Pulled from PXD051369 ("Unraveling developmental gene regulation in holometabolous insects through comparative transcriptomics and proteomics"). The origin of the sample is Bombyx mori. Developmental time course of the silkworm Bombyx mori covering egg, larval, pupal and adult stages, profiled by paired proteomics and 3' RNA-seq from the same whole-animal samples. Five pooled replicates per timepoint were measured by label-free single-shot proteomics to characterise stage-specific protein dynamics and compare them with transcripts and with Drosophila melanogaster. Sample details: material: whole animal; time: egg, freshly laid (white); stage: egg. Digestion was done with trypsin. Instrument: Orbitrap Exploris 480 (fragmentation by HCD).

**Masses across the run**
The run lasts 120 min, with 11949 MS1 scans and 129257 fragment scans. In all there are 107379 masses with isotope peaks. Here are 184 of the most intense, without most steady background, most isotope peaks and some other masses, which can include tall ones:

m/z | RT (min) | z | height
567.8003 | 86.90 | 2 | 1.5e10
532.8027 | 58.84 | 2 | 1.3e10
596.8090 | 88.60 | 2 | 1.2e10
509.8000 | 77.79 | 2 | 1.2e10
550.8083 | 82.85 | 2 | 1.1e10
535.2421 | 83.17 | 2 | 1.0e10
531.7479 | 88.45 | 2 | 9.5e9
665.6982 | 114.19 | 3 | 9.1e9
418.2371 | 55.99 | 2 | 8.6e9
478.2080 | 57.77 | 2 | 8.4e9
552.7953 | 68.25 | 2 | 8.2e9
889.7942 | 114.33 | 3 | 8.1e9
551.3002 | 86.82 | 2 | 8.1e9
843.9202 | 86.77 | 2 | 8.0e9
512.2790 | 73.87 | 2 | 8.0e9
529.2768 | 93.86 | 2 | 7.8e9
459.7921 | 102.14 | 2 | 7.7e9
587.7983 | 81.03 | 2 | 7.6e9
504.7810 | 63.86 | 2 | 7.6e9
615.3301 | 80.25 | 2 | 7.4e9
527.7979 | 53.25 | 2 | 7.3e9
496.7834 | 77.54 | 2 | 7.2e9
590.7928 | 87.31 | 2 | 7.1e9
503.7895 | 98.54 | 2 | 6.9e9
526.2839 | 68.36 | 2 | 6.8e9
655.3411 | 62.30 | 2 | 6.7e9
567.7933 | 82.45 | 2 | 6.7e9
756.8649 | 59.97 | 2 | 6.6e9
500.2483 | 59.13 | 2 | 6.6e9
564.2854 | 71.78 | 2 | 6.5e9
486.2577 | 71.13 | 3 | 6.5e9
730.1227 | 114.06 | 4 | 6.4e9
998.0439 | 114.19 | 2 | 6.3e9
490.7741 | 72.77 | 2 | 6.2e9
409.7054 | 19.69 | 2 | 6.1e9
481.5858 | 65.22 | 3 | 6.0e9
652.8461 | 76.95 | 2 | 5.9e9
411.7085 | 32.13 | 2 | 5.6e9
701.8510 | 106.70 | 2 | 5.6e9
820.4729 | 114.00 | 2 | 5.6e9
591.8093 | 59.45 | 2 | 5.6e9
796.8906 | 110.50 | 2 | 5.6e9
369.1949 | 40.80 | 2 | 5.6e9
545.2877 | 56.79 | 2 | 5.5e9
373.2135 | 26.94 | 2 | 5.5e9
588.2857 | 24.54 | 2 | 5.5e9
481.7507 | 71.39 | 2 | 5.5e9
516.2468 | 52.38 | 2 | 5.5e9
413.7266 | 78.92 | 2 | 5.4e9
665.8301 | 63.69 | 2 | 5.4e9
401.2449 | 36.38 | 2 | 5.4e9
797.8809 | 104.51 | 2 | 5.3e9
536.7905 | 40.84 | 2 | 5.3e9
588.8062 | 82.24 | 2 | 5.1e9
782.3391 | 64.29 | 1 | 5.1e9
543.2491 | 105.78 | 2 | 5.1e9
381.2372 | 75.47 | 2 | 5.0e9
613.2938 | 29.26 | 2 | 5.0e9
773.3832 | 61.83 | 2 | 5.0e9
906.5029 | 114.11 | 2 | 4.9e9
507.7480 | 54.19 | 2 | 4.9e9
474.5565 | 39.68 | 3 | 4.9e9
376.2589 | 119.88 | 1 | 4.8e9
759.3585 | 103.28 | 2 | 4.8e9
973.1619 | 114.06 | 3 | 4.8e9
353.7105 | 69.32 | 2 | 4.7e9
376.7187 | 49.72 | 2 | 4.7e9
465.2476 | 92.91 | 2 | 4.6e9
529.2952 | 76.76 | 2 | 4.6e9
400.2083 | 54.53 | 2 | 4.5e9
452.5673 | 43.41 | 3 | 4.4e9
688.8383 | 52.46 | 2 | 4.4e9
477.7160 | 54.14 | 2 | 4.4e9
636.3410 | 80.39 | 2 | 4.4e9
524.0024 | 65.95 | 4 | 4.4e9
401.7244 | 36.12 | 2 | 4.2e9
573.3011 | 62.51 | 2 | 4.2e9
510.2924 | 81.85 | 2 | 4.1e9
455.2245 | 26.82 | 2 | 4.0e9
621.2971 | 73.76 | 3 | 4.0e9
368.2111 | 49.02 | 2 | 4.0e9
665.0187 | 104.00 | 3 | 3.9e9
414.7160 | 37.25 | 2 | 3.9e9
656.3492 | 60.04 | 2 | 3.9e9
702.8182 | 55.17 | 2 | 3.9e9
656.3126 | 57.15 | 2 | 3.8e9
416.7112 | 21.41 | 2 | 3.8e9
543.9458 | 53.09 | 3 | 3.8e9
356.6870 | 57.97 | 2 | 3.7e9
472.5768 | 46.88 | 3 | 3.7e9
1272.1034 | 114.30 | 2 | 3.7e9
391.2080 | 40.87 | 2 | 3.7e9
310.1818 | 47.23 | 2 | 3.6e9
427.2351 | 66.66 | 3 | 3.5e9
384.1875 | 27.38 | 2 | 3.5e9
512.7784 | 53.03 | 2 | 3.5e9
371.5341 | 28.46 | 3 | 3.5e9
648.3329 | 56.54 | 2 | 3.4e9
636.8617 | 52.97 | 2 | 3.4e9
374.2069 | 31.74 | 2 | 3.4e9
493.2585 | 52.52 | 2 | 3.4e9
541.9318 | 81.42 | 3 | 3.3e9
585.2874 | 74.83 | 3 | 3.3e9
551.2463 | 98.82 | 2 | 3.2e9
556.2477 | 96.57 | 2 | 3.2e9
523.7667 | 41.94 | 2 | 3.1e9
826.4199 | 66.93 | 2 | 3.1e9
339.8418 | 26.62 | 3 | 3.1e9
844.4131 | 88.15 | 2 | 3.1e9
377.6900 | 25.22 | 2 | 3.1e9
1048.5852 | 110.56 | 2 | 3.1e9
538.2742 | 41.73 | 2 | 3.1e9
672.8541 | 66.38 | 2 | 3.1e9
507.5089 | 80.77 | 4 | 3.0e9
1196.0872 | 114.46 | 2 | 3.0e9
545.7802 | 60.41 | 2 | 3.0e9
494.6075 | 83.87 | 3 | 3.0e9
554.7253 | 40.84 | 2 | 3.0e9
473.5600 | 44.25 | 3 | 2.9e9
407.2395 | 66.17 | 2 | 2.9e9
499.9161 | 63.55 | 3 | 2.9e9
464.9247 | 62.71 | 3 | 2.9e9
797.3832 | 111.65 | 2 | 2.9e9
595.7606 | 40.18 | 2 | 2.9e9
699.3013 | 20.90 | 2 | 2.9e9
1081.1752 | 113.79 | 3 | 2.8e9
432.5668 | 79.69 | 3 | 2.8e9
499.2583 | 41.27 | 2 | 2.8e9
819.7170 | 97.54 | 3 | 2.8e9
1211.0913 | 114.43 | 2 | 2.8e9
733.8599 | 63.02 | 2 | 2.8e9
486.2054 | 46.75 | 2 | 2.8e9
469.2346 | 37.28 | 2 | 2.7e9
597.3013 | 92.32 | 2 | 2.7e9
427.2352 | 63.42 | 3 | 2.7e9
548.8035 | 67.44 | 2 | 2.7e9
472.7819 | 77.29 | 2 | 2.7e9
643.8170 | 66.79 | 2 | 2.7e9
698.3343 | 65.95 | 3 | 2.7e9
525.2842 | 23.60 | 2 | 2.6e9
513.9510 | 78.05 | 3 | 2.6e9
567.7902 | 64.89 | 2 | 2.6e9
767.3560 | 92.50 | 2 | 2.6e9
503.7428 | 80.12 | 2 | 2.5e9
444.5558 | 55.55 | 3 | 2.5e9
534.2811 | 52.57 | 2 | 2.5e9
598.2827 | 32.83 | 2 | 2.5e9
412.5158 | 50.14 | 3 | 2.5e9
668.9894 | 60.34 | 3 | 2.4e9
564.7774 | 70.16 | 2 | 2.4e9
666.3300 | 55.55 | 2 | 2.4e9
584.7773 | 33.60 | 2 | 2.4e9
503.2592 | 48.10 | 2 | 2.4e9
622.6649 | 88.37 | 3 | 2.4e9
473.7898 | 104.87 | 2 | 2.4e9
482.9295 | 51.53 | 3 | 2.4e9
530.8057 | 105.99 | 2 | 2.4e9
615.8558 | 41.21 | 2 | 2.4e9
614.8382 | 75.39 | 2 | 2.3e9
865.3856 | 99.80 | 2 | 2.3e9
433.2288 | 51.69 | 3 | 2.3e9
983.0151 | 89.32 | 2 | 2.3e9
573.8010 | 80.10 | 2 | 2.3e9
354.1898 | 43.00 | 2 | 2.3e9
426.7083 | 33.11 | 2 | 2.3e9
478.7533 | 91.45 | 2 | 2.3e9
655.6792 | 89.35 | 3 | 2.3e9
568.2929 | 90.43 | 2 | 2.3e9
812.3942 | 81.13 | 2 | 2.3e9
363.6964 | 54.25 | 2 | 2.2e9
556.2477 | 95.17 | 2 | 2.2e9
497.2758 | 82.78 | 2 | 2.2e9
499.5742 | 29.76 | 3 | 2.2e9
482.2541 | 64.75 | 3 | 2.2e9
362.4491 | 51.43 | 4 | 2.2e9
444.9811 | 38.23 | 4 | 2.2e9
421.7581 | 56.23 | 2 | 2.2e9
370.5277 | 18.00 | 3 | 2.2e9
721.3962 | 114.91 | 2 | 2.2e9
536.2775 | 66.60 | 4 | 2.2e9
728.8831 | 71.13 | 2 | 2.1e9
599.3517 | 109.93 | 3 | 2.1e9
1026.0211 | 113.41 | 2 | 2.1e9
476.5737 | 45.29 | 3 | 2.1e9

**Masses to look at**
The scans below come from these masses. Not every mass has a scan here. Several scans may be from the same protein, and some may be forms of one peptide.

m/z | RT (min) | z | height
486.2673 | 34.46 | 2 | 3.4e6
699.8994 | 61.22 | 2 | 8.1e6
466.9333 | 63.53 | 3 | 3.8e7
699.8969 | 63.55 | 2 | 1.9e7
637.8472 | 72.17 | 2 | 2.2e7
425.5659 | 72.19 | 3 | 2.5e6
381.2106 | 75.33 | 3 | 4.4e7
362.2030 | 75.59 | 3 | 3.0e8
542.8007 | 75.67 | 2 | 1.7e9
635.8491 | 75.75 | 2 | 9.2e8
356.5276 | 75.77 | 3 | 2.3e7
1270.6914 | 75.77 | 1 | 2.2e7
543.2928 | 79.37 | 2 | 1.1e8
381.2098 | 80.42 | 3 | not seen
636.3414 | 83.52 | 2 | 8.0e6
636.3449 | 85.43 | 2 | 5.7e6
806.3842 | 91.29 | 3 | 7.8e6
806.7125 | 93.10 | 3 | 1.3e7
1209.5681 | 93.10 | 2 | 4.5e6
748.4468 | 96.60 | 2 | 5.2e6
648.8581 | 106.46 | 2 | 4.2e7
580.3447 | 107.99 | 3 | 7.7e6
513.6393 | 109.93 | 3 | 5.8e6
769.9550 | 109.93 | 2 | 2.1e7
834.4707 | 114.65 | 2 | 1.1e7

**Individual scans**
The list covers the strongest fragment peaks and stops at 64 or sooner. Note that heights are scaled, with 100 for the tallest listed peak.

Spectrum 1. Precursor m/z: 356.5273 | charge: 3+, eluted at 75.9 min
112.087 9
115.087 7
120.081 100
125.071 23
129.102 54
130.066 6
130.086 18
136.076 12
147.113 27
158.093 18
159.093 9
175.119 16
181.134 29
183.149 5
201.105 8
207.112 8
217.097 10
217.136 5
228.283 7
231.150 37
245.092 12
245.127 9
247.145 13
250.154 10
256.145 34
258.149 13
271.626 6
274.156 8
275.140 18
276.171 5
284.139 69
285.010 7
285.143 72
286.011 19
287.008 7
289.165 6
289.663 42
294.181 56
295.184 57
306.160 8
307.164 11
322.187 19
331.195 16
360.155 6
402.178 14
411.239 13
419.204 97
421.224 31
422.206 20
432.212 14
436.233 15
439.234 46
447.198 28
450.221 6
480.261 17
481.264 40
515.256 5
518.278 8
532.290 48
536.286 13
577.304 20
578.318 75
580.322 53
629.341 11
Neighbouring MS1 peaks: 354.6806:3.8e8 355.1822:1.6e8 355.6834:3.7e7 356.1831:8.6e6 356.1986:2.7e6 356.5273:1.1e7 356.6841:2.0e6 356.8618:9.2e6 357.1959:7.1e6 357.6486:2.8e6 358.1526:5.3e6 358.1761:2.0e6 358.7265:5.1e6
Candidate peptides:
* KYFPLN(-nh3)FR	more likely than not
Source protein: Low molecular mass lipoprotein PBMHPC-23 (P09338), if the peptide is right
What each peak is: 112.087 (R-17 immonium); 120.081 (F immonium); 136.076 (Y immonium); 158.093 (y1-17); 175.119 (y1); 274.156 (b2-18); 275.140 (b2-17); 322.187 (y2); 402.178 (y3-17); 411.239 (a3); 419.204 (y3); 421.224 (b3-18); 422.206 (b3-17); 439.234 (b3); 518.278 (b4-18); 532.290 (y4); 536.286 (b4); 629.341 (y5)

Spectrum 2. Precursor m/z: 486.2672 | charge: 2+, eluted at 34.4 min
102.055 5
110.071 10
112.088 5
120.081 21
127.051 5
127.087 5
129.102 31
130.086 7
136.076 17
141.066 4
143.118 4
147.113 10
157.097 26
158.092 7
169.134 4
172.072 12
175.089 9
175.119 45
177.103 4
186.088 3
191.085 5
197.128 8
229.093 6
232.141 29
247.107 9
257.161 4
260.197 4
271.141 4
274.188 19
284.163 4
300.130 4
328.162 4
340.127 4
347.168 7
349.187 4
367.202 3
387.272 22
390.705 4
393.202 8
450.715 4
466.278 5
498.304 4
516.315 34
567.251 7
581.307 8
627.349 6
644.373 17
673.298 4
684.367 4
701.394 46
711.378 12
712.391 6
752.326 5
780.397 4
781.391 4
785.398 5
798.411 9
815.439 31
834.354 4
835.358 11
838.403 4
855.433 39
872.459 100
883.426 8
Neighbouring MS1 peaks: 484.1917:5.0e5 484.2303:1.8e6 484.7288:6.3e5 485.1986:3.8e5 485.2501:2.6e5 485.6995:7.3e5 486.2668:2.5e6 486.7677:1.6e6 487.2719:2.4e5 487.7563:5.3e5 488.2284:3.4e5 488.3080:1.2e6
Candidate peptides:
* VGNGQEIVR	almost certain
Source protein: Low molecular mass lipoprotein PBMHPC-23 (P09338)
What each peak is: 102.055 (E immonium); 112.088 (R-17 immonium); 129.102 (a2); 157.097 (b2); 158.092 (y1-17); 172.072 (internal GN); 175.119 (y1); 186.088 (internal GQ); 229.093 (internal GNG); 257.161 (y2-17); 271.141 (b3); 274.188 (y2); 300.130 (internal NGQ); 328.162 (b4); 387.272 (y3); 498.304 (y4-18); 516.315 (y4); 567.251 (b6-18); 627.349 (y5-17); 644.373 (y5); 684.367 (y6-17); 701.394 (y6); 798.411 (y7-17); 815.439 (y7); 855.433 (y8-17); 872.459 (y8)

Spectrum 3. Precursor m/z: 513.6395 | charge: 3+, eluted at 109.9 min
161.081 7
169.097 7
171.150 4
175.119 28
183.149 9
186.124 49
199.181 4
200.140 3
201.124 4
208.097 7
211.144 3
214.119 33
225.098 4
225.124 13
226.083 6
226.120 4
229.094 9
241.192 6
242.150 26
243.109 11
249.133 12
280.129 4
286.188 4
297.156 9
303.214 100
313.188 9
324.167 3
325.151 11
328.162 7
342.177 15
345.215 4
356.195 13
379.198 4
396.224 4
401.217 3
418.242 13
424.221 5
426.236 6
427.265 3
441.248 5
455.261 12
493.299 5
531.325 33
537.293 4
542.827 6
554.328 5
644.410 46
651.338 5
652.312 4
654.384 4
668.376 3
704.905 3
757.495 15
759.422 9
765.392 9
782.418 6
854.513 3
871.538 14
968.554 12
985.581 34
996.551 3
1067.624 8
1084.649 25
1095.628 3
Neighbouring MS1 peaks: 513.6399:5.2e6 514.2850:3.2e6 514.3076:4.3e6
Candidate peptides:
* IQNVVNNLIIDKR	almost certain
Source protein: Low molecular mass lipoprotein PBMHPC-23 (P09338)
What each peak is: 175.119 (y1); 186.124 (internal NV-28); 214.119 (internal NV); 225.124 (b2-17); 229.094 (internal NN); 242.150 (b2); 243.109 (internal QN); 286.188 (y2-17); 303.214 (y2); 313.188 (internal NVV); 328.162 (internal VNN); 342.177 (internal QNV); 356.195 (b3); 401.217 (y3-17); 418.242 (y3); 427.265 (y7-18^2); 441.248 (internal QNVV); 455.261 (b4); 493.299 (y8^2); 531.325 (y4); 542.827 (y9^2); 554.328 (b5); 644.410 (y5); 668.376 (b6); 704.905 (y12-17^2); 757.495 (y6); 765.392 (b7-17); 782.418 (b7); 854.513 (y7-17); 871.538 (y7); 968.554 (y8-17); 985.581 (y8); 1067.624 (y9-17); 1084.649 (y9)

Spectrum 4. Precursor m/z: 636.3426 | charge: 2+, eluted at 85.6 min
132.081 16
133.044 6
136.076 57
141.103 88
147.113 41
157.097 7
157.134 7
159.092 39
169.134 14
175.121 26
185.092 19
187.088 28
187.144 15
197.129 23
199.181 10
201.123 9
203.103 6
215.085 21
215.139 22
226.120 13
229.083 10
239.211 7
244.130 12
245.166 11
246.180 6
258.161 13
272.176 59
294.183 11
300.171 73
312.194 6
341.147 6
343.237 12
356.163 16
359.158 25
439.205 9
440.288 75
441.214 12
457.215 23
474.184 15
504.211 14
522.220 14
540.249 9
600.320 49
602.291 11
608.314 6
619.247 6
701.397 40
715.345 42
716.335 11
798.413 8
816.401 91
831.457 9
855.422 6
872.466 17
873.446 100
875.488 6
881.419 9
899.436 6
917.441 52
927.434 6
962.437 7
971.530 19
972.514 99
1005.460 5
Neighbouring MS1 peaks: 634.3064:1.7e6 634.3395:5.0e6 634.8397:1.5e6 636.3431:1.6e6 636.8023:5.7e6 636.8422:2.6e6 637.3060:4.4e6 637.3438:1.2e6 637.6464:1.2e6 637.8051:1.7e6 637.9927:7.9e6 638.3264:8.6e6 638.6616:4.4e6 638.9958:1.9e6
Candidate peptides:
* LWVGN(deam)GQEIVR	about even
Source protein: Low molecular mass lipoprotein PBMHPC-23 (P09338), if the peptide is right
What each peak is: 159.092 (W immonium); 175.121 (y1); 272.176 (a2); 300.171 (b2); 701.397 (y6); 798.413 (y7-18); 873.446 (y8); 972.514 (y9)

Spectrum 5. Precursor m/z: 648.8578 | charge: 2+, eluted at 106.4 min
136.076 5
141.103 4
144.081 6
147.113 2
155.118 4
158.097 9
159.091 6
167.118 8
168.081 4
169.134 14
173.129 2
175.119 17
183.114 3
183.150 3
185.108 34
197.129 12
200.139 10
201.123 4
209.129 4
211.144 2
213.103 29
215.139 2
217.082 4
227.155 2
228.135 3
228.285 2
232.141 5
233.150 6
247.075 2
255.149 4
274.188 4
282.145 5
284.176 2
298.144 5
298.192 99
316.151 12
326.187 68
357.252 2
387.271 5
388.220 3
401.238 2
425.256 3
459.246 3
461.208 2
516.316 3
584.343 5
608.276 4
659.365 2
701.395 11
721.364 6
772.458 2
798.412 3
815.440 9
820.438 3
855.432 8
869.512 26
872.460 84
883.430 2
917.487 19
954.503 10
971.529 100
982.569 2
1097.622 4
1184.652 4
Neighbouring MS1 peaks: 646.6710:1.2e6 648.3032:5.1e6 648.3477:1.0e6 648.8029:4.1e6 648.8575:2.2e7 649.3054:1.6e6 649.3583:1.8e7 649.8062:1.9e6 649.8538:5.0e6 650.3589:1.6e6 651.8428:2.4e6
Against scan 2, this peptide measures about 325.18 Da heavier. Recurring here: that scan's y1, y2, y3, y4, y6, y7 and y8.
Candidate peptides:
* (+26)-LWVGNGQEIVR	highly likely
Source protein: Low molecular mass lipoprotein PBMHPC-23 (P09338)
What each peak is: 159.091 (W immonium); 175.119 (y1); 274.188 (y2); 298.192 (a2); 326.187 (b2); 387.271 (y3); 425.256 (b3); 516.316 (y4); 701.395 (y6); 798.412 (y7-17); 815.440 (y7); 855.432 (y8-17); 872.460 (y8); 954.503 (y9-17); 971.529 (y9)

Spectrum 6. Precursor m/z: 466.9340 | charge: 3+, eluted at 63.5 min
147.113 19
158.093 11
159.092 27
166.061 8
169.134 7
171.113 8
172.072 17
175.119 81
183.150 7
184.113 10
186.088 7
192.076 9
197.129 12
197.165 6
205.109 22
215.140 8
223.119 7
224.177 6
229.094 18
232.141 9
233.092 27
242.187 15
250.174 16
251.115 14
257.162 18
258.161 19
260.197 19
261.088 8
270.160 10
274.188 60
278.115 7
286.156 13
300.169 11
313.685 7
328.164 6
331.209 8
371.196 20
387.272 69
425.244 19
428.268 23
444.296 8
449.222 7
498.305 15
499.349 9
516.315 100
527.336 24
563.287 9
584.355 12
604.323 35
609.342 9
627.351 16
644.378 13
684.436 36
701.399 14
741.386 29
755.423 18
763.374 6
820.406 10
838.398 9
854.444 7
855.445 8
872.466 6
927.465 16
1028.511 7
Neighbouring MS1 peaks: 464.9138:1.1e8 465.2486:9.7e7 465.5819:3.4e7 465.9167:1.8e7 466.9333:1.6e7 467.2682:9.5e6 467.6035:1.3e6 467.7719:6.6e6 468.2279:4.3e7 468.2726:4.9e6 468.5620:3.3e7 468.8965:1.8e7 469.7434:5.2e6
Compared with scan 2, the neutral mass is about 427.26 Da heavier. Shared peaks include scan 2's y1, y2, y3, y4, y5, y6 and y8. Moved by the same mass: scan 2's b2 to 584.355 (b5 here), b4 to 755.423 (b7 here).
Candidate peptides:
* KLWVGNGQEIVR	almost certain
Source protein: Low molecular mass lipoprotein PBMHPC-23 (P09338)
What each peak is: 158.093 (y1-17); 159.092 (W immonium); 172.072 (internal GN); 175.119 (y1); 186.088 (internal GQ); 224.177 (b2-18); 229.094 (internal GNG); 242.187 (b2); 257.162 (y2-17); 258.161 (internal WV-28); 274.188 (y2); 286.156 (internal WV); 300.169 (internal LW); 313.685 (y5-18^2); 328.164 (internal VGNG); 371.196 (internal QEI); 387.272 (y3); 428.268 (b3); 498.305 (y4-18); 516.315 (y4); 527.336 (b4); 584.355 (b5); 604.323 (b11-17^2); 627.351 (y5-17); 644.378 (y5); 701.399 (y6); 755.423 (b7); 854.444 (y8-18); 855.445 (y8-17); 872.466 (y8)

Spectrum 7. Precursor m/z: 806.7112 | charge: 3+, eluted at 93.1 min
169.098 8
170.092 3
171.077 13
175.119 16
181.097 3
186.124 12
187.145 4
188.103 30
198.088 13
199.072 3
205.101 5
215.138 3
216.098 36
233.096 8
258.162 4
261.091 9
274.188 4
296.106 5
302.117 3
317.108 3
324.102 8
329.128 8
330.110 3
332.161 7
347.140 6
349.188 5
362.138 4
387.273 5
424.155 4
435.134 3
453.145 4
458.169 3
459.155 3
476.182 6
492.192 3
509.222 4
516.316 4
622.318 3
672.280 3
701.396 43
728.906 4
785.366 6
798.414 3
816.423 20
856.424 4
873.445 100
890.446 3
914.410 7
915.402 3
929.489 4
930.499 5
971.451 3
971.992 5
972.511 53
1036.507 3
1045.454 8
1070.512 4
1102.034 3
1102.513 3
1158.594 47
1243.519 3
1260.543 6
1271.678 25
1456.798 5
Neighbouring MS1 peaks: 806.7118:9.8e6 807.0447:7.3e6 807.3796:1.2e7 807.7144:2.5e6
Against scan 6, this peptide measures about 1019.33 Da heavier. Recurring here: that scan's y1, y2, y3, y4 and y6.
Candidate peptides:
* NTMEYC(cam)YK(cm)LWVGNGQEIVR	more likely than not
Source protein: Low molecular mass lipoprotein PBMHPC-23 (P09338), if the peptide is right
What each peak is: 175.119 (y1); 188.103 (a2); 198.088 (b2-18); 199.072 (b2-17); 216.098 (b2); 274.188 (y2); 329.128 (b3-18); 330.110 (b3-17); 347.140 (b3); 362.138 (internal TME); 387.273 (y3); 424.155 (internal MEY); 435.134 (internal EYC(cam)-18); 453.145 (internal EYC(cam)); 458.169 (b4-18); 459.155 (b4-17); 476.182 (b4); 516.316 (y4); 701.396 (y6); 728.906 (y12^2); 798.414 (y7-17); 890.446 (y14^2); 971.992 (y15^2); 1036.507 (y16^2); 1102.034 (y17^2); 1243.519 (b9-18); 1456.798 (y12)

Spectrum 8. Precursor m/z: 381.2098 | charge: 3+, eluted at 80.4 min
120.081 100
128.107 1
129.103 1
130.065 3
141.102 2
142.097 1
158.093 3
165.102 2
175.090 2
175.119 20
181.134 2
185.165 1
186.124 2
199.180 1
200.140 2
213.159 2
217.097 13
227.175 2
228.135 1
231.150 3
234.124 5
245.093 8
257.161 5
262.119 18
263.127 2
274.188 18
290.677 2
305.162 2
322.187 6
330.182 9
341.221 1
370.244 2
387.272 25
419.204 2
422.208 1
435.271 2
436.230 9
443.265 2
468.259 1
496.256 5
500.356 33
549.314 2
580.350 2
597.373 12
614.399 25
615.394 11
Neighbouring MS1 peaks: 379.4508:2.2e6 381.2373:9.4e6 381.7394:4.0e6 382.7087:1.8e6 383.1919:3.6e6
Candidate peptides:
* K(cam)YFPLNFR	more likely than not
* (cam)-KYFPLNFR	less likely
Localization is not certain.
Source protein: Low molecular mass lipoprotein PBMHPC-23 (P09338)
What each peak is (first sequence): 120.081 (F immonium); 158.093 (y1-17); 175.119 (y1); 305.162 (y2-17); 322.187 (y2); 419.204 (y3-17); 436.230 (y3); 468.259 (a3); 496.256 (b3); 549.314 (y4)

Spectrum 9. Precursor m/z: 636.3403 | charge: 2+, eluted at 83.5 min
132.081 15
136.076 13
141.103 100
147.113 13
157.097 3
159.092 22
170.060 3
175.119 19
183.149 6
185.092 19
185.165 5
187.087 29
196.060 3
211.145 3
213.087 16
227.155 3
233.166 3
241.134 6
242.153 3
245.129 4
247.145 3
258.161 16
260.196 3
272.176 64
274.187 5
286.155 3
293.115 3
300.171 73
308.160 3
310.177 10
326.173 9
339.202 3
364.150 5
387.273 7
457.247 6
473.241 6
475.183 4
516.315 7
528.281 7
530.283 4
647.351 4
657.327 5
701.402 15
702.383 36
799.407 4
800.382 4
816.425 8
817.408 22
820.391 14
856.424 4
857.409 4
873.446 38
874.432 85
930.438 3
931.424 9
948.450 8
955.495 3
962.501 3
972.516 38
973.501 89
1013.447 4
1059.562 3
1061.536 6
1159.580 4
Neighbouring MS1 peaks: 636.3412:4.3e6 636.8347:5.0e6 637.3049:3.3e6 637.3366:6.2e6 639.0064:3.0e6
Compared with scan 5, the neutral mass is about 25.04 Da lighter. The peaks in common include scan 5's y1, y2, y3, y4 and y6.
Candidate peptides:
* LWVGN(deam)GQEIVR	more likely than not
* LWVGNGQ(deam)EIVR	less likely
Localization is not certain.
Source protein: Low molecular mass lipoprotein PBMHPC-23 (P09338)
What each peak is (first sequence): 159.092 (W immonium); 175.119 (y1); 272.176 (a2); 274.187 (y2); 300.171 (b2); 387.273 (y3); 516.315 (y4); 701.402 (y6); 799.407 (y7-17); 816.425 (y7); 856.424 (y8-17); 873.446 (y8); 955.495 (y9-17); 972.516 (y9)

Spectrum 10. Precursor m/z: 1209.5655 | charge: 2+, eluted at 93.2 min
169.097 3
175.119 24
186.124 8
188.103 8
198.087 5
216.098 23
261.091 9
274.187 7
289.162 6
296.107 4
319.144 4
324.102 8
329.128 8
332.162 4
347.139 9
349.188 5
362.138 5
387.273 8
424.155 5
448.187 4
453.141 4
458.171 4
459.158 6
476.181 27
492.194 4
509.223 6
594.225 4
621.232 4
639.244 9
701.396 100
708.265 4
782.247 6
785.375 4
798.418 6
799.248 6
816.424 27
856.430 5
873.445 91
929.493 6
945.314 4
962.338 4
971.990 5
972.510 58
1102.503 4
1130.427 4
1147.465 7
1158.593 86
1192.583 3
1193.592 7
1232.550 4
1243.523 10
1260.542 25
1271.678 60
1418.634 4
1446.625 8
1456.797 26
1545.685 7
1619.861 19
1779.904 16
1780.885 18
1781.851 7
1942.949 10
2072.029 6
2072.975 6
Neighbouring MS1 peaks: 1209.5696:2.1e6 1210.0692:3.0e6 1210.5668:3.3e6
Candidate peptides: unidentified

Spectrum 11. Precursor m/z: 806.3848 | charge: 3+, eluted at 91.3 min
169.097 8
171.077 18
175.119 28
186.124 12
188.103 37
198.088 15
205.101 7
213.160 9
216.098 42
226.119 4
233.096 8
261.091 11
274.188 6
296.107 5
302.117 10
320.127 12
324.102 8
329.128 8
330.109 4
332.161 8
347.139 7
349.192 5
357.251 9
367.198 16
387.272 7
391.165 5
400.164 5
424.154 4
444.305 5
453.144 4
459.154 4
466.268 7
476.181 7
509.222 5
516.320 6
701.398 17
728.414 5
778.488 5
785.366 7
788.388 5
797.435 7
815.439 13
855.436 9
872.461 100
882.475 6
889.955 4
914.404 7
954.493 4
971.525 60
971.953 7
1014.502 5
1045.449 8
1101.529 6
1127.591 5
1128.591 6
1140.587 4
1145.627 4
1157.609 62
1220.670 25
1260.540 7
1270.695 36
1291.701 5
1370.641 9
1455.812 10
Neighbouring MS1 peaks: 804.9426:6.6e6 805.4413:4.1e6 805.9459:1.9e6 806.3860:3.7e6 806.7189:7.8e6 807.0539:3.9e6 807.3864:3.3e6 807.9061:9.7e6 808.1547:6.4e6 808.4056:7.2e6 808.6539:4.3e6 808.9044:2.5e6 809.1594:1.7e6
Relative to scan 6, this peptide measures about 1018.35 Da heavier. Recurring here: scan 6's y1, y2, y3, y4, y6 and y8. Shifted by that mass: that scan's b2 to 1260.540 (b9 here).
Candidate peptides:
* NTMEYC(cam)YK(cam)LWVGNGQEIVR	highly likely
Source protein: Low molecular mass lipoprotein PBMHPC-23 (P09338)
What each peak is: 175.119 (y1); 188.103 (a2); 198.088 (b2-18); 205.101 (internal TM-28); 213.160 (internal IV); 216.098 (b2); 233.096 (internal TM); 261.091 (internal ME); 274.188 (y2); 296.107 (internal YC(cam)-28); 324.102 (internal YC(cam)); 329.128 (b3-18); 330.109 (b3-17); 347.139 (b3); 387.272 (y3); 424.154 (internal MEY); 453.144 (internal EYC(cam)); 459.154 (b4-17); 476.181 (b4); 509.222 (internal C(cam)YK(cam)); 516.320 (y4); 701.398 (y6); 728.414 (y12^2); 797.435 (y7-18); 815.439 (y7); 855.436 (y8-17); 872.461 (y8); 889.955 (y14^2); 971.525 (y9); 1101.529 (y17^2); 1140.587 (y10-17); 1157.609 (y10); 1260.540 (b9); 1270.695 (y11); 1455.812 (y12)

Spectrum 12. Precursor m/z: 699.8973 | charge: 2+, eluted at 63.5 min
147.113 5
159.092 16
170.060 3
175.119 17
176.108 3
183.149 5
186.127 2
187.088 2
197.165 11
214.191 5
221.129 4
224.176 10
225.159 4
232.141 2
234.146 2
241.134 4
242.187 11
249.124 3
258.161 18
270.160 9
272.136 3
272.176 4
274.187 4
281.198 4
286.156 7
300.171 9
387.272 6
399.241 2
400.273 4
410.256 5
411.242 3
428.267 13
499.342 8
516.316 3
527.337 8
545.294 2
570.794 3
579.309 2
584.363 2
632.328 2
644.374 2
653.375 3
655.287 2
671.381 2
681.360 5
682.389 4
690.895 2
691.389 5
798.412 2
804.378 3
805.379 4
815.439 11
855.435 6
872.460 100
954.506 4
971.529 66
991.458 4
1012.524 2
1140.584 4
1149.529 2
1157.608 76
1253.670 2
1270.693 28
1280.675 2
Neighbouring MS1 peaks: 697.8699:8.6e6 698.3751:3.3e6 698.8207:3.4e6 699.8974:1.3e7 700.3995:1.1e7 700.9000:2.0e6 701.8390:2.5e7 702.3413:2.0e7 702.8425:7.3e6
The same neutral mass as scan 6, at another charge and at about the same time. Shared peaks include that scan's b3, b4, y1, y2, y3, y4, y5 and y8.
Candidate peptides:
* KLWVGNGQEIVR	almost certain
Source protein: Low molecular mass lipoprotein PBMHPC-23 (P09338)
What each peak is: 159.092 (W immonium); 175.119 (y1); 214.191 (a2); 224.176 (b2-18); 225.159 (b2-17); 242.187 (b2); 258.161 (internal WV-28); 272.176 (internal LW-28); 274.187 (y2); 286.156 (internal WV); 300.171 (internal LW); 387.272 (y3); 399.241 (internal LWV); 400.273 (a3); 410.256 (b3-18); 411.242 (b3-17); 428.267 (b3); 499.342 (a4); 516.316 (y4); 527.337 (b4); 570.794 (y10-17^2); 579.309 (y10^2); 644.374 (y5); 690.895 (precursor-18^2); 691.389 (precursor-17^2); 798.412 (y7-17); 815.439 (y7); 855.435 (y8-17); 872.460 (y8); 954.506 (y9-17); 971.529 (y9); 1012.524 (b9); 1140.584 (y10-17); 1157.608 (y10); 1253.670 (y11-17); 1270.693 (y11)

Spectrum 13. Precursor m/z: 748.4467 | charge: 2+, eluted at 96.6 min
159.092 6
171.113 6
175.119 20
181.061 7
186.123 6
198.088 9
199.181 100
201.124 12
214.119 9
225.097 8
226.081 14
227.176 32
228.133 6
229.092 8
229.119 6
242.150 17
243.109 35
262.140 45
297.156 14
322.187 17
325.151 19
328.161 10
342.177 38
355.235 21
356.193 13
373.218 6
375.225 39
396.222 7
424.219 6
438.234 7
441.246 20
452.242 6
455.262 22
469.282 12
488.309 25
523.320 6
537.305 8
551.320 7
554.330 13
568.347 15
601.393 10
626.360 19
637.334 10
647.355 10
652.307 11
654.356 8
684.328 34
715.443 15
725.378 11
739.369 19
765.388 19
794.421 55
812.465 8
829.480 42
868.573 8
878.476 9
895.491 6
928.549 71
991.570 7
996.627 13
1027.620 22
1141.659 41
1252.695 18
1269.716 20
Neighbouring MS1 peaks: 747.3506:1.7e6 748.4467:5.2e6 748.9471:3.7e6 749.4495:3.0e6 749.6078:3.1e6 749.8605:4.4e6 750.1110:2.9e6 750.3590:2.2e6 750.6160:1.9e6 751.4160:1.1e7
Candidate peptides:
* IIQNVVNNLIIDK	almost certain
Source protein: Low molecular mass lipoprotein PBMHPC-23 (P09338) (or a close relative)
What each peak is: 186.123 (internal NV-28); 199.181 (a2); 201.124 (internal ID-28); 214.119 (internal NV); 227.176 (b2); 228.133 (internal NL); 229.092 (internal NN); 229.119 (internal ID); 242.150 (internal IQ); 243.109 (internal QN); 262.140 (y2); 328.161 (internal VNN); 342.177 (internal QNV); 355.235 (b3); 356.193 (internal IQN); 375.225 (y3); 441.246 (internal QNVV); 455.262 (internal IQNV); 469.282 (b4); 488.309 (y4); 551.320 (b5-17); 568.347 (b5); 601.393 (y5); 626.360 (y11-18^2); 715.443 (y6); 829.480 (y7); 878.476 (b8-17); 928.549 (y8); 1027.620 (y9); 1141.659 (y10); 1252.695 (y11-17); 1269.716 (y11)

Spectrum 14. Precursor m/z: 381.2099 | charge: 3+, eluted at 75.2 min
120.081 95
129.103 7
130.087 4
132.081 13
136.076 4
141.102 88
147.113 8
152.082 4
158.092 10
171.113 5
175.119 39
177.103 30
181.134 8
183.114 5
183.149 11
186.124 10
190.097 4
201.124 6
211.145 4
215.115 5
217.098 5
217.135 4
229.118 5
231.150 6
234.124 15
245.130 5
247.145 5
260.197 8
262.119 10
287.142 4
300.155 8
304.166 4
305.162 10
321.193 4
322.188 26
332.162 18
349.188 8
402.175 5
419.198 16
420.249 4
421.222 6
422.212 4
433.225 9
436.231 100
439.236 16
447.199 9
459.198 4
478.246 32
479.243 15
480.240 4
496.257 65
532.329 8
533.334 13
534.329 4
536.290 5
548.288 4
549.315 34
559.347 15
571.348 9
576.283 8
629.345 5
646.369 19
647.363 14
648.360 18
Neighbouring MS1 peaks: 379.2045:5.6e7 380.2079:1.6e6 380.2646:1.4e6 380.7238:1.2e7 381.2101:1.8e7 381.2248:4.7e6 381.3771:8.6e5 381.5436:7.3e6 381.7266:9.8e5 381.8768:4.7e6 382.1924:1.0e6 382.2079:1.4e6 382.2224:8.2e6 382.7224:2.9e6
Candidate peptides:
* K(cam)YFPLNFR	about even
* (cam)-KYFPLNFR	less likely
Localization is not certain.
Source protein: Low molecular mass lipoprotein PBMHPC-23 (P09338)
What each peak is (first sequence): 120.081 (F immonium); 136.076 (Y immonium); 158.092 (y1-17); 175.119 (y1); 183.149 (internal PL-28); 211.145 (internal PL); 217.135 (internal FP-28); 234.124 (internal NF-28); 245.130 (internal FP); 262.119 (internal NF); 305.162 (y2-17); 321.193 (a2); 322.188 (y2); 332.162 (b2-17); 349.188 (b2); 436.231 (y3); 478.246 (b3-18); 496.257 (b3); 549.315 (y4); 576.283 (b4-17); 629.345 (y5-17); 646.369 (y5)

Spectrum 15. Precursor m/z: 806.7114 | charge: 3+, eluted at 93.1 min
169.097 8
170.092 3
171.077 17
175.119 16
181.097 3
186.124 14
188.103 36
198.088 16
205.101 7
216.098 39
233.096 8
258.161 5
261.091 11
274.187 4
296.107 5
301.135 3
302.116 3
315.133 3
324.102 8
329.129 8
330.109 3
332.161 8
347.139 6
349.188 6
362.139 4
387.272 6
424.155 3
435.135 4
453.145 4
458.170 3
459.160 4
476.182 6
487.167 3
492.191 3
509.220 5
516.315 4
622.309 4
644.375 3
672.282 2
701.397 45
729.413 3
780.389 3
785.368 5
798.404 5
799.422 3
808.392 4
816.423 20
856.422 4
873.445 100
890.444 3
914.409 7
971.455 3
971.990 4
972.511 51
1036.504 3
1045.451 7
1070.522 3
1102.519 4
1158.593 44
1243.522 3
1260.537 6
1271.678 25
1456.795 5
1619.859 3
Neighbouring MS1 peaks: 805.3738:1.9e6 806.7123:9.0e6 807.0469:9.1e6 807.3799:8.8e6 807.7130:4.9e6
Against scan 11, the neutral mass is about 0.98 Da heavier. The peaks in common include that scan's b2, b3, b4, y1, y2, y3, y4 and y6. Moved by the same mass, divided by the ion's charge: scan 11's y12 to 1456.795, y14^2 to 890.444.
Candidate peptides:
* NTMEYC(cam)YK(cm)LWVGNGQEIVR	about even
Source protein: Low molecular mass lipoprotein PBMHPC-23 (P09338), if the peptide is right
What each peak is: 175.119 (y1); 188.103 (a2); 198.088 (b2-18); 216.098 (b2); 274.187 (y2); 315.133 (internal GQE); 329.129 (b3-18); 330.109 (b3-17); 347.139 (b3); 362.139 (internal TME); 387.272 (y3); 424.155 (internal MEY); 435.135 (internal EYC(cam)-18); 453.145 (internal EYC(cam)); 458.170 (b4-18); 459.160 (b4-17); 476.182 (b4); 487.167 (internal YC(cam)Y); 516.315 (y4); 644.375 (y5); 701.397 (y6); 890.444 (y14^2); 1036.504 (y16^2); 1243.522 (b9-18); 1456.795 (y12); 1619.859 (y13)

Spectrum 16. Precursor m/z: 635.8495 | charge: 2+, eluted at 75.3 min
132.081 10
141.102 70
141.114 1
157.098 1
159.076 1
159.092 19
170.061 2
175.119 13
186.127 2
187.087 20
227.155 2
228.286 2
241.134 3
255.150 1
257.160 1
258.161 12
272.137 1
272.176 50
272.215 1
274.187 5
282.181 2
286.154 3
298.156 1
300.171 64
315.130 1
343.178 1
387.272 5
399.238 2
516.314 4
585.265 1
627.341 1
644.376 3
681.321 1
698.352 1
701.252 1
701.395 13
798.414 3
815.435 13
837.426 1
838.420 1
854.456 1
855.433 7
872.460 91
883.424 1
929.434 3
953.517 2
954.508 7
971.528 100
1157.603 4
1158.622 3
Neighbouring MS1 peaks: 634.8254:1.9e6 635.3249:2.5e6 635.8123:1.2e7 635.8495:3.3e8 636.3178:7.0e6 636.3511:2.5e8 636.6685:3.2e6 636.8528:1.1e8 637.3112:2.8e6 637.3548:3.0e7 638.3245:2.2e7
Relative to scan 5, this peptide measures about 26.02 Da lighter. The peaks in common include scan 5's y1, y2, y3, y4, y6, y7, y8 and y9. Moved by the same mass: that scan's b2 to 300.171, b3 to 399.238.
Candidate peptides:
* LWVGNGQEIVR	almost certain
Source protein: Low molecular mass lipoprotein PBMHPC-23 (P09338)
What each peak is: 157.098 (internal VG); 159.092 (W immonium); 175.119 (y1); 257.160 (y2-17); 258.161 (internal WV-28); 272.176 (a2); 274.187 (y2); 286.154 (internal WV); 300.171 (b2); 315.130 (internal GQE); 343.178 (internal WVG); 387.272 (y3); 399.238 (b3); 516.314 (y4); 627.341 (precursor-17^2); 644.376 (y5); 701.395 (y6); 798.414 (y7-17); 815.435 (y7); 854.456 (y8-18); 855.433 (y8-17); 872.460 (y8); 953.517 (y9-18); 954.508 (y9-17); 971.528 (y9); 1157.603 (y10)

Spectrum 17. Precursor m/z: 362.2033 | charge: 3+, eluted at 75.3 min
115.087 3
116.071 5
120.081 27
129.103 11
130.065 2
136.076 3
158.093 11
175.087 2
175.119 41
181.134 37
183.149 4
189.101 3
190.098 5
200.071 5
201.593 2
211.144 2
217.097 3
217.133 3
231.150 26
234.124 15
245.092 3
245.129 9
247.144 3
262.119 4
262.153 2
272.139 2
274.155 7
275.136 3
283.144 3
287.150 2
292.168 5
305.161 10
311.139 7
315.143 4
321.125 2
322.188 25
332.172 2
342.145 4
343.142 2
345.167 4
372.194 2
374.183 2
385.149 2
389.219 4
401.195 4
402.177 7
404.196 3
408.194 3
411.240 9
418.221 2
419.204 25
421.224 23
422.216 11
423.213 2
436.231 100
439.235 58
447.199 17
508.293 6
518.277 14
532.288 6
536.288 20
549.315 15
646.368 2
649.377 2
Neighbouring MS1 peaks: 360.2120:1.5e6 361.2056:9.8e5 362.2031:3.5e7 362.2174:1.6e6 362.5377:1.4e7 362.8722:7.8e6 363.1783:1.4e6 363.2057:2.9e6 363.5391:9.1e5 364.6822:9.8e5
Candidate peptides:
* KYFPLNFR	almost certain
Source protein: Low molecular mass lipoprotein PBMHPC-23 (P09338)
What each peak is: 120.081 (F immonium); 136.076 (Y immonium); 158.093 (y1-17); 175.119 (y1); 183.149 (internal PL-28); 211.144 (internal PL); 217.133 (internal FP-28); 234.124 (internal NF-28); 245.129 (internal FP); 262.119 (internal NF); 274.155 (b2-18); 275.136 (b2-17); 283.144 (internal YF-28); 292.168 (b2); 305.161 (y2-17); 311.139 (internal YF); 322.188 (y2); 408.194 (internal YFP); 411.240 (a3); 418.221 (y3-18); 419.204 (y3-17); 421.224 (b3-18); 436.231 (y3); 439.235 (b3); 508.293 (a4); 518.277 (b4-18); 532.288 (y4-17); 536.288 (b4); 549.315 (y4); 646.368 (y5); 649.377 (b5)

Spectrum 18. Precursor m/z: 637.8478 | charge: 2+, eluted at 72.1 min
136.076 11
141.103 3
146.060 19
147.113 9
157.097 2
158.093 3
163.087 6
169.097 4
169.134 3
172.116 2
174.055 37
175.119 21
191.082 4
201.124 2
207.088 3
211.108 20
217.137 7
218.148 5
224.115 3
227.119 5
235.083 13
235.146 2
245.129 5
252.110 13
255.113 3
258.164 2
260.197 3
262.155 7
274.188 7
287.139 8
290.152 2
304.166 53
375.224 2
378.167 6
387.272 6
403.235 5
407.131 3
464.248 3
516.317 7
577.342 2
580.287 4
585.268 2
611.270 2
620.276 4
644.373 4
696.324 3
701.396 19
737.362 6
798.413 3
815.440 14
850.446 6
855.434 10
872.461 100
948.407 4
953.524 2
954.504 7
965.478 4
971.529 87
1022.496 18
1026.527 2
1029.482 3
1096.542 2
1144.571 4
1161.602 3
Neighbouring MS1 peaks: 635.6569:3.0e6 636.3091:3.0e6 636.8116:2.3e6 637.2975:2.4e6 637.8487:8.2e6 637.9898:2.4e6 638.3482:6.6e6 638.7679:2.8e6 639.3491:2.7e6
Compared with scan 16, this peptide measures about 4.00 Da heavier. The peaks in common include scan 16's y2, y3, y4, y5, y6, y7, y8 and y9. Shifted by that mass: scan 16's b2 to 304.166, b3 to 403.235, y10 to 1161.602.
Candidate peptides:
* LW(kyn)VGNGQEIVR	highly likely
Source protein: Low molecular mass lipoprotein PBMHPC-23 (P09338)
What each peak is: 157.097 (internal VG); 158.093 (y1-17); 175.119 (y1); 262.155 (internal W(kyn)V-28); 274.188 (y2); 290.152 (internal W(kyn)V); 304.166 (b2); 387.272 (y3); 403.235 (b3); 516.317 (y4); 644.373 (y5); 701.396 (y6); 798.413 (y7-17); 815.440 (y7); 855.434 (y8-17); 872.461 (y8); 953.524 (y9-18); 954.504 (y9-17); 971.529 (y9); 1144.571 (y10-17); 1161.602 (y10)

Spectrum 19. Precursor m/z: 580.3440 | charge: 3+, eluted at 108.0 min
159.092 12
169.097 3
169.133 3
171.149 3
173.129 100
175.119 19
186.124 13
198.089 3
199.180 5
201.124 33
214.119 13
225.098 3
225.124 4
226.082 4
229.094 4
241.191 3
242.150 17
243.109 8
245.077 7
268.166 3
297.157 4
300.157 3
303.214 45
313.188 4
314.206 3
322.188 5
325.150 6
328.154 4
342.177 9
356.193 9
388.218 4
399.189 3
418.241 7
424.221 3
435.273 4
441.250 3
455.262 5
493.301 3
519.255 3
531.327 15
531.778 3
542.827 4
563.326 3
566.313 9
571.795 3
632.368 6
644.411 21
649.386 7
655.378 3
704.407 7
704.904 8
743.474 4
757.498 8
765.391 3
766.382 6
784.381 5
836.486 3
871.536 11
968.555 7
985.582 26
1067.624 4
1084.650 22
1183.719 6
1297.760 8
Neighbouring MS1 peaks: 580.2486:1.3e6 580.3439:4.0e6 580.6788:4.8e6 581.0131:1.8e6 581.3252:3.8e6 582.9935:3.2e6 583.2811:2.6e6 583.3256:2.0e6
Relative to scan 3, the neutral mass is about 200.11 Da heavier. The peaks in common include that scan's y3, y4, y5, y6, y7, y8, y9 and y9^2. Moved by the same mass: scan 3's b4 to 655.378 (b6 here).
Candidate peptides:
* SIIQNVVNNLIIDKR	almost certain
Source protein: Low molecular mass lipoprotein PBMHPC-23 (P09338)
What each peak is: 173.129 (a2); 175.119 (y1); 186.124 (internal NV-28); 201.124 (b2); 214.119 (internal NV); 229.094 (internal NN); 242.150 (internal IQ); 243.109 (internal QN); 303.214 (y2); 313.188 (internal NVV); 314.206 (b3); 342.177 (internal QNV); 356.193 (internal IQN); 418.241 (y3); 441.250 (internal QNVV); 455.262 (internal IQNV); 531.327 (y4); 542.827 (y9^2); 644.411 (y5); 649.386 (y11^2); 655.378 (b6); 704.407 (y12-18^2); 704.904 (y12-17^2); 757.498 (y6); 871.536 (y7); 968.555 (y8-17); 985.582 (y8); 1067.624 (y9-17); 1084.650 (y9); 1183.719 (y10); 1297.760 (y11)

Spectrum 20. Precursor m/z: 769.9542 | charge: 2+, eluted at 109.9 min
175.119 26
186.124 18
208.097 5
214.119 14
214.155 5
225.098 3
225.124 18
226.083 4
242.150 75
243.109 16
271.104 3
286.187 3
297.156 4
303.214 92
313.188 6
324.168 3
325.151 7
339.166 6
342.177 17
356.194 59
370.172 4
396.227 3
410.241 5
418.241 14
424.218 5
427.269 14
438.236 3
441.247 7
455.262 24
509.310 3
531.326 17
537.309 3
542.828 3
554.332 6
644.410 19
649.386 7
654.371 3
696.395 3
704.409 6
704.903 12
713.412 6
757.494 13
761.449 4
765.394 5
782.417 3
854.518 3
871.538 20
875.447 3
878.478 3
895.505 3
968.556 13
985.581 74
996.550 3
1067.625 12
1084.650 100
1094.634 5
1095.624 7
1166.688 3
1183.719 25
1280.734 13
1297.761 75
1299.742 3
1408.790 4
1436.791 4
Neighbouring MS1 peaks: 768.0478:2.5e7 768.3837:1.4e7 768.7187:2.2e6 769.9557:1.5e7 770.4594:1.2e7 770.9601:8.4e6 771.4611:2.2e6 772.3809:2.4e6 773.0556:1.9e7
The same neutral mass as scan 3, at another charge and at about the same time. The peaks in common include that scan's y3, y4, y5, y6, y7, y8, y9 and y9^2.
Candidate peptides:
* IQNVVNNLIIDKR	almost certain
Source protein: Low molecular mass lipoprotein PBMHPC-23 (P09338)
What each peak is: 175.119 (y1); 186.124 (internal NV-28); 214.119 (internal NV); 214.155 (a2); 225.124 (b2-17); 242.150 (b2); 243.109 (internal QN); 286.187 (y2-17); 303.214 (y2); 313.188 (internal NVV); 339.166 (b3-17); 342.177 (internal QNV); 356.194 (b3); 418.241 (y3); 427.269 (y7-18^2); 438.236 (b4-17); 441.247 (internal QNVV); 455.262 (b4); 531.326 (y4); 537.309 (b5-17); 542.828 (y9^2); 554.332 (b5); 644.410 (y5); 649.386 (y11^2); 704.409 (y12-18^2); 704.903 (y12-17^2); 713.412 (y12^2); 757.494 (y6); 761.449 (precursor-17^2); 765.394 (b7-17); 782.417 (b7); 854.518 (y7-17); 871.538 (y7); 878.478 (b8-17); 895.505 (b8); 968.556 (y8-17); 985.581 (y8); 1067.625 (y9-17); 1084.650 (y9); 1166.688 (y10-17); 1183.719 (y10); 1280.734 (y11-17); 1297.761 (y11); 1408.790 (y12-17)

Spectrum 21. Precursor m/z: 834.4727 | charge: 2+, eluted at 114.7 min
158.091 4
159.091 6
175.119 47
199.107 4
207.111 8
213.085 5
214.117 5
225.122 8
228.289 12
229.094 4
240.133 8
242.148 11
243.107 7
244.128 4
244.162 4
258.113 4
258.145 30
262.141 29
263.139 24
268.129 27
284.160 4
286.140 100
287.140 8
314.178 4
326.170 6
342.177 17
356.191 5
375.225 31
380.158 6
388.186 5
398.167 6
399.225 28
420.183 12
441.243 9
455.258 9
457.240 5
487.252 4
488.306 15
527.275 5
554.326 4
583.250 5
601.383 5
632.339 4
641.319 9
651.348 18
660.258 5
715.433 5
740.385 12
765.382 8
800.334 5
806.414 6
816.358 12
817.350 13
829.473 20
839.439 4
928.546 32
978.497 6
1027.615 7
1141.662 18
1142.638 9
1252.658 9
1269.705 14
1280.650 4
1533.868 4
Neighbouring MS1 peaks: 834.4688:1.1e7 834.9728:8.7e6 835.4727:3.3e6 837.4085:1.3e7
Compared with scan 13, this peptide measures about 172.05 Da heavier. The peaks in common include that scan's y4, y5, y6, y7, y8, y9, y10 and y11. Moved by the same mass: scan 13's b2 to 399.225 (b4 here), b3 to 527.275 (b5 here), b4 to 641.319 (b6 here), b5 to 740.385 (b7 here).
Candidate peptides:
* (fo)-GSIIQNVVNNLIIDK	highly likely
Source protein: Low molecular mass lipoprotein PBMHPC-23 (P09338) (or a close relative)
What each peak is: 214.117 (internal NV); 229.094 (internal NN); 242.148 (internal IQ); 243.107 (internal QN); 244.128 (y2-18); 258.145 (a3); 262.141 (y2); 268.129 (b3-18); 286.140 (b3); 342.177 (internal QNV); 356.191 (internal IQN); 375.225 (y3); 399.225 (b4); 441.243 (internal QNVV); 455.258 (internal IQNV); 488.306 (y4); 527.275 (b5); 601.383 (y5); 641.319 (b6); 715.433 (y6); 740.385 (b7); 829.473 (y7); 928.546 (y8); 1027.615 (y9); 1141.662 (y10); 1269.705 (y11)

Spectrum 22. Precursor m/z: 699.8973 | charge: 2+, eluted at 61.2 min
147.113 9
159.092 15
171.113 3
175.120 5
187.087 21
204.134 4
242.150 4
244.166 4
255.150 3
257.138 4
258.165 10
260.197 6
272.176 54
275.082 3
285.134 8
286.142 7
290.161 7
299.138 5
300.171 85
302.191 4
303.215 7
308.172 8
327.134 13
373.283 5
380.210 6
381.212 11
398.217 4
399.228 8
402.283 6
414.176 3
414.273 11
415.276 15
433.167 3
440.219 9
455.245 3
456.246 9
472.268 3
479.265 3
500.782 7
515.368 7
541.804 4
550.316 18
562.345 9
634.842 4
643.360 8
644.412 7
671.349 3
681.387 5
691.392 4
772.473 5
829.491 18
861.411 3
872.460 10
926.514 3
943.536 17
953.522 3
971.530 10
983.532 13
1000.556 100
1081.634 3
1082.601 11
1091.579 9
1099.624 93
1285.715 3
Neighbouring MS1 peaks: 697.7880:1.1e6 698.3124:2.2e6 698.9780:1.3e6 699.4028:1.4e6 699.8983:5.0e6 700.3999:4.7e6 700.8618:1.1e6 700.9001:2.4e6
Compared with scan 16, the neutral mass is about 128.10 Da heavier. The peaks in common include scan 16's b2. Moved by the same mass: scan 16's y1 to 303.215 (y2 here), y2 to 402.283 (y3 here), y3 to 515.368 (y4 here), y4 to 644.412 (y5 here), y5 to 772.473 (y6 here).
Candidate peptides:
* LWVGNGQEIVRK	almost certain
Source protein: Low molecular mass lipoprotein PBMHPC-23 (P09338)
What each peak is: 147.113 (y1); 159.092 (W immonium); 272.176 (a2); 300.171 (b2); 303.215 (y2); 402.283 (y3); 472.268 (y8^2); 500.782 (y9^2); 515.368 (y4); 541.804 (y10-17^2); 550.316 (y10^2); 634.842 (y11-17^2); 643.360 (y11^2); 644.412 (y5); 691.392 (precursor-17^2); 772.473 (y6); 829.491 (y7); 926.514 (y8-17); 943.536 (y8); 983.532 (y9-17); 1000.556 (y9); 1082.601 (y10-17); 1099.624 (y10); 1285.715 (y11)

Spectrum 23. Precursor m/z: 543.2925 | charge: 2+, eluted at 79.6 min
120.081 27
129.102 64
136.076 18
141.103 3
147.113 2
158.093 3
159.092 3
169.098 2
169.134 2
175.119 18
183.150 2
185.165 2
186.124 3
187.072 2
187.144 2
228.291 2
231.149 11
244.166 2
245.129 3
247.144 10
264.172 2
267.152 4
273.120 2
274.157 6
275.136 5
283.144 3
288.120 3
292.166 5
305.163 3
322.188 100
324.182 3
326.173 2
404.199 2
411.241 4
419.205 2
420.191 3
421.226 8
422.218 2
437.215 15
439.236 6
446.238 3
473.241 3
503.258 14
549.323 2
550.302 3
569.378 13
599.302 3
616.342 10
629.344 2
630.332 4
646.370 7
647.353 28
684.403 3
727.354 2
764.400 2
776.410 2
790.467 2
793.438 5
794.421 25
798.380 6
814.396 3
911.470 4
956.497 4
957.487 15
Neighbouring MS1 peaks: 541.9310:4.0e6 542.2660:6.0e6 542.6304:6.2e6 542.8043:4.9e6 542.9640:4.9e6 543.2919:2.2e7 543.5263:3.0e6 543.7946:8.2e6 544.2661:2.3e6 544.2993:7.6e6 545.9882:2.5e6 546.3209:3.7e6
Against scan 17, the neutral mass is about 0.98 Da heavier. Recurring here: scan 17's b2, b3, y1 and y2. Moved by the same mass: that scan's y3 to 437.215, y4 to 550.302, y5 to 647.353.
Candidate peptides:
* KYFPLN(deam)FR	almost certain
Source protein: Low molecular mass lipoprotein PBMHPC-23 (P09338)
What each peak is: 120.081 (F immonium); 136.076 (Y immonium); 158.093 (y1-17); 175.119 (y1); 245.129 (internal FP); 264.172 (a2); 274.157 (b2-18); 275.136 (b2-17); 292.166 (b2); 305.163 (y2-17); 322.188 (y2); 324.182 (y5^2); 326.173 (internal PLN(deam)); 411.241 (a3); 419.205 (y3-18); 420.191 (y3-17); 421.226 (b3-18); 437.215 (y3); 439.236 (b3); 473.241 (internal FPLN(deam)); 550.302 (y4); 630.332 (y5-17); 647.353 (y5); 764.400 (b6); 794.421 (y6); 911.470 (b7); 957.487 (y7)

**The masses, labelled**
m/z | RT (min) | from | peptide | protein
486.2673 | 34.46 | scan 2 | VGNGQEIVR | Low molecular mass lipoprotein PBMHPC-23 (P09338)
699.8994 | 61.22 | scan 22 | LWVGNGQEIVRK | Low molecular mass lipoprotein PBMHPC-23 (P09338)
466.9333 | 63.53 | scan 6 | KLWVGNGQEIVR | Low molecular mass lipoprotein PBMHPC-23 (P09338)
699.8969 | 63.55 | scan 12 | KLWVGNGQEIVR | Low molecular mass lipoprotein PBMHPC-23 (P09338)
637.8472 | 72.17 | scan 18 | LW(kyn)VGNGQEIVR | Low molecular mass lipoprotein PBMHPC-23 (P09338)
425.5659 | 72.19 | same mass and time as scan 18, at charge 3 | LW(kyn)VGNGQEIVR | Low molecular mass lipoprotein PBMHPC-23 (P09338)
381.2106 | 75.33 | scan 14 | K(cam)YFPLNFR (site uncertain) | Low molecular mass lipoprotein PBMHPC-23 (P09338)
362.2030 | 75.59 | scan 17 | KYFPLNFR | Low molecular mass lipoprotein PBMHPC-23 (P09338)
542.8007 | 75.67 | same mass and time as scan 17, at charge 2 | KYFPLNFR | Low molecular mass lipoprotein PBMHPC-23 (P09338)
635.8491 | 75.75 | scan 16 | LWVGNGQEIVR | Low molecular mass lipoprotein PBMHPC-23 (P09338)
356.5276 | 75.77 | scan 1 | KYFPLN(-nh3)FR (uncertain) | Low molecular mass lipoprotein PBMHPC-23 (P09338), if the peptide is right
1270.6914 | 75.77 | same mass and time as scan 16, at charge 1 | LWVGNGQEIVR | Low molecular mass lipoprotein PBMHPC-23 (P09338)
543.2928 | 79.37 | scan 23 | KYFPLN(deam)FR | Low molecular mass lipoprotein PBMHPC-23 (P09338)
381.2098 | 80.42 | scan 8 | K(cam)YFPLNFR (site uncertain) | Low molecular mass lipoprotein PBMHPC-23 (P09338)
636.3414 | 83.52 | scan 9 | LWVGN(deam)GQEIVR (site uncertain) | Low molecular mass lipoprotein PBMHPC-23 (P09338)
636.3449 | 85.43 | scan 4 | LWVGN(deam)GQEIVR (uncertain) | Low molecular mass lipoprotein PBMHPC-23 (P09338), if the peptide is right
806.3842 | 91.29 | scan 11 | NTMEYC(cam)YK(cam)LWVGNGQEIVR | Low molecular mass lipoprotein PBMHPC-23 (P09338)
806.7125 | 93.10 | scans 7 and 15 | NTMEYC(cam)YK(cm)LWVGNGQEIVR (uncertain) | Low molecular mass lipoprotein PBMHPC-23 (P09338), if the peptide is right
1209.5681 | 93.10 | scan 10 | unknown | -
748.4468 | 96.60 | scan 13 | IIQNVVNNLIIDK | Low molecular mass lipoprotein PBMHPC-23 (P09338) (or a close relative)
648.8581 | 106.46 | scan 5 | (+26)-LWVGNGQEIVR | Low molecular mass lipoprotein PBMHPC-23 (P09338)
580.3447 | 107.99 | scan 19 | SIIQNVVNNLIIDKR | Low molecular mass lipoprotein PBMHPC-23 (P09338)
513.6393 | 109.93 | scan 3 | IQNVVNNLIIDKR | Low molecular mass lipoprotein PBMHPC-23 (P09338)
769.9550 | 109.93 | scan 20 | IQNVVNNLIIDKR | Low molecular mass lipoprotein PBMHPC-23 (P09338)
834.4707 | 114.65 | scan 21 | (fo)-GSIIQNVVNNLIIDK | Low molecular mass lipoprotein PBMHPC-23 (P09338) (or a close relative)

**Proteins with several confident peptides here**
- Scans 2, 3, 5, 6, 8, 9, 11, 12, 13, 14, 16, 17, 18, 19, 20, 21, 22 and 23: 10 peptides of Low molecular mass lipoprotein PBMHPC-23 (P09338). These scans cover residues 62-77 and 79-105 of its 264 residues. 2 of the peptides could also come from a close relative. Scans 1, 4, 7 and 15 may belong here too.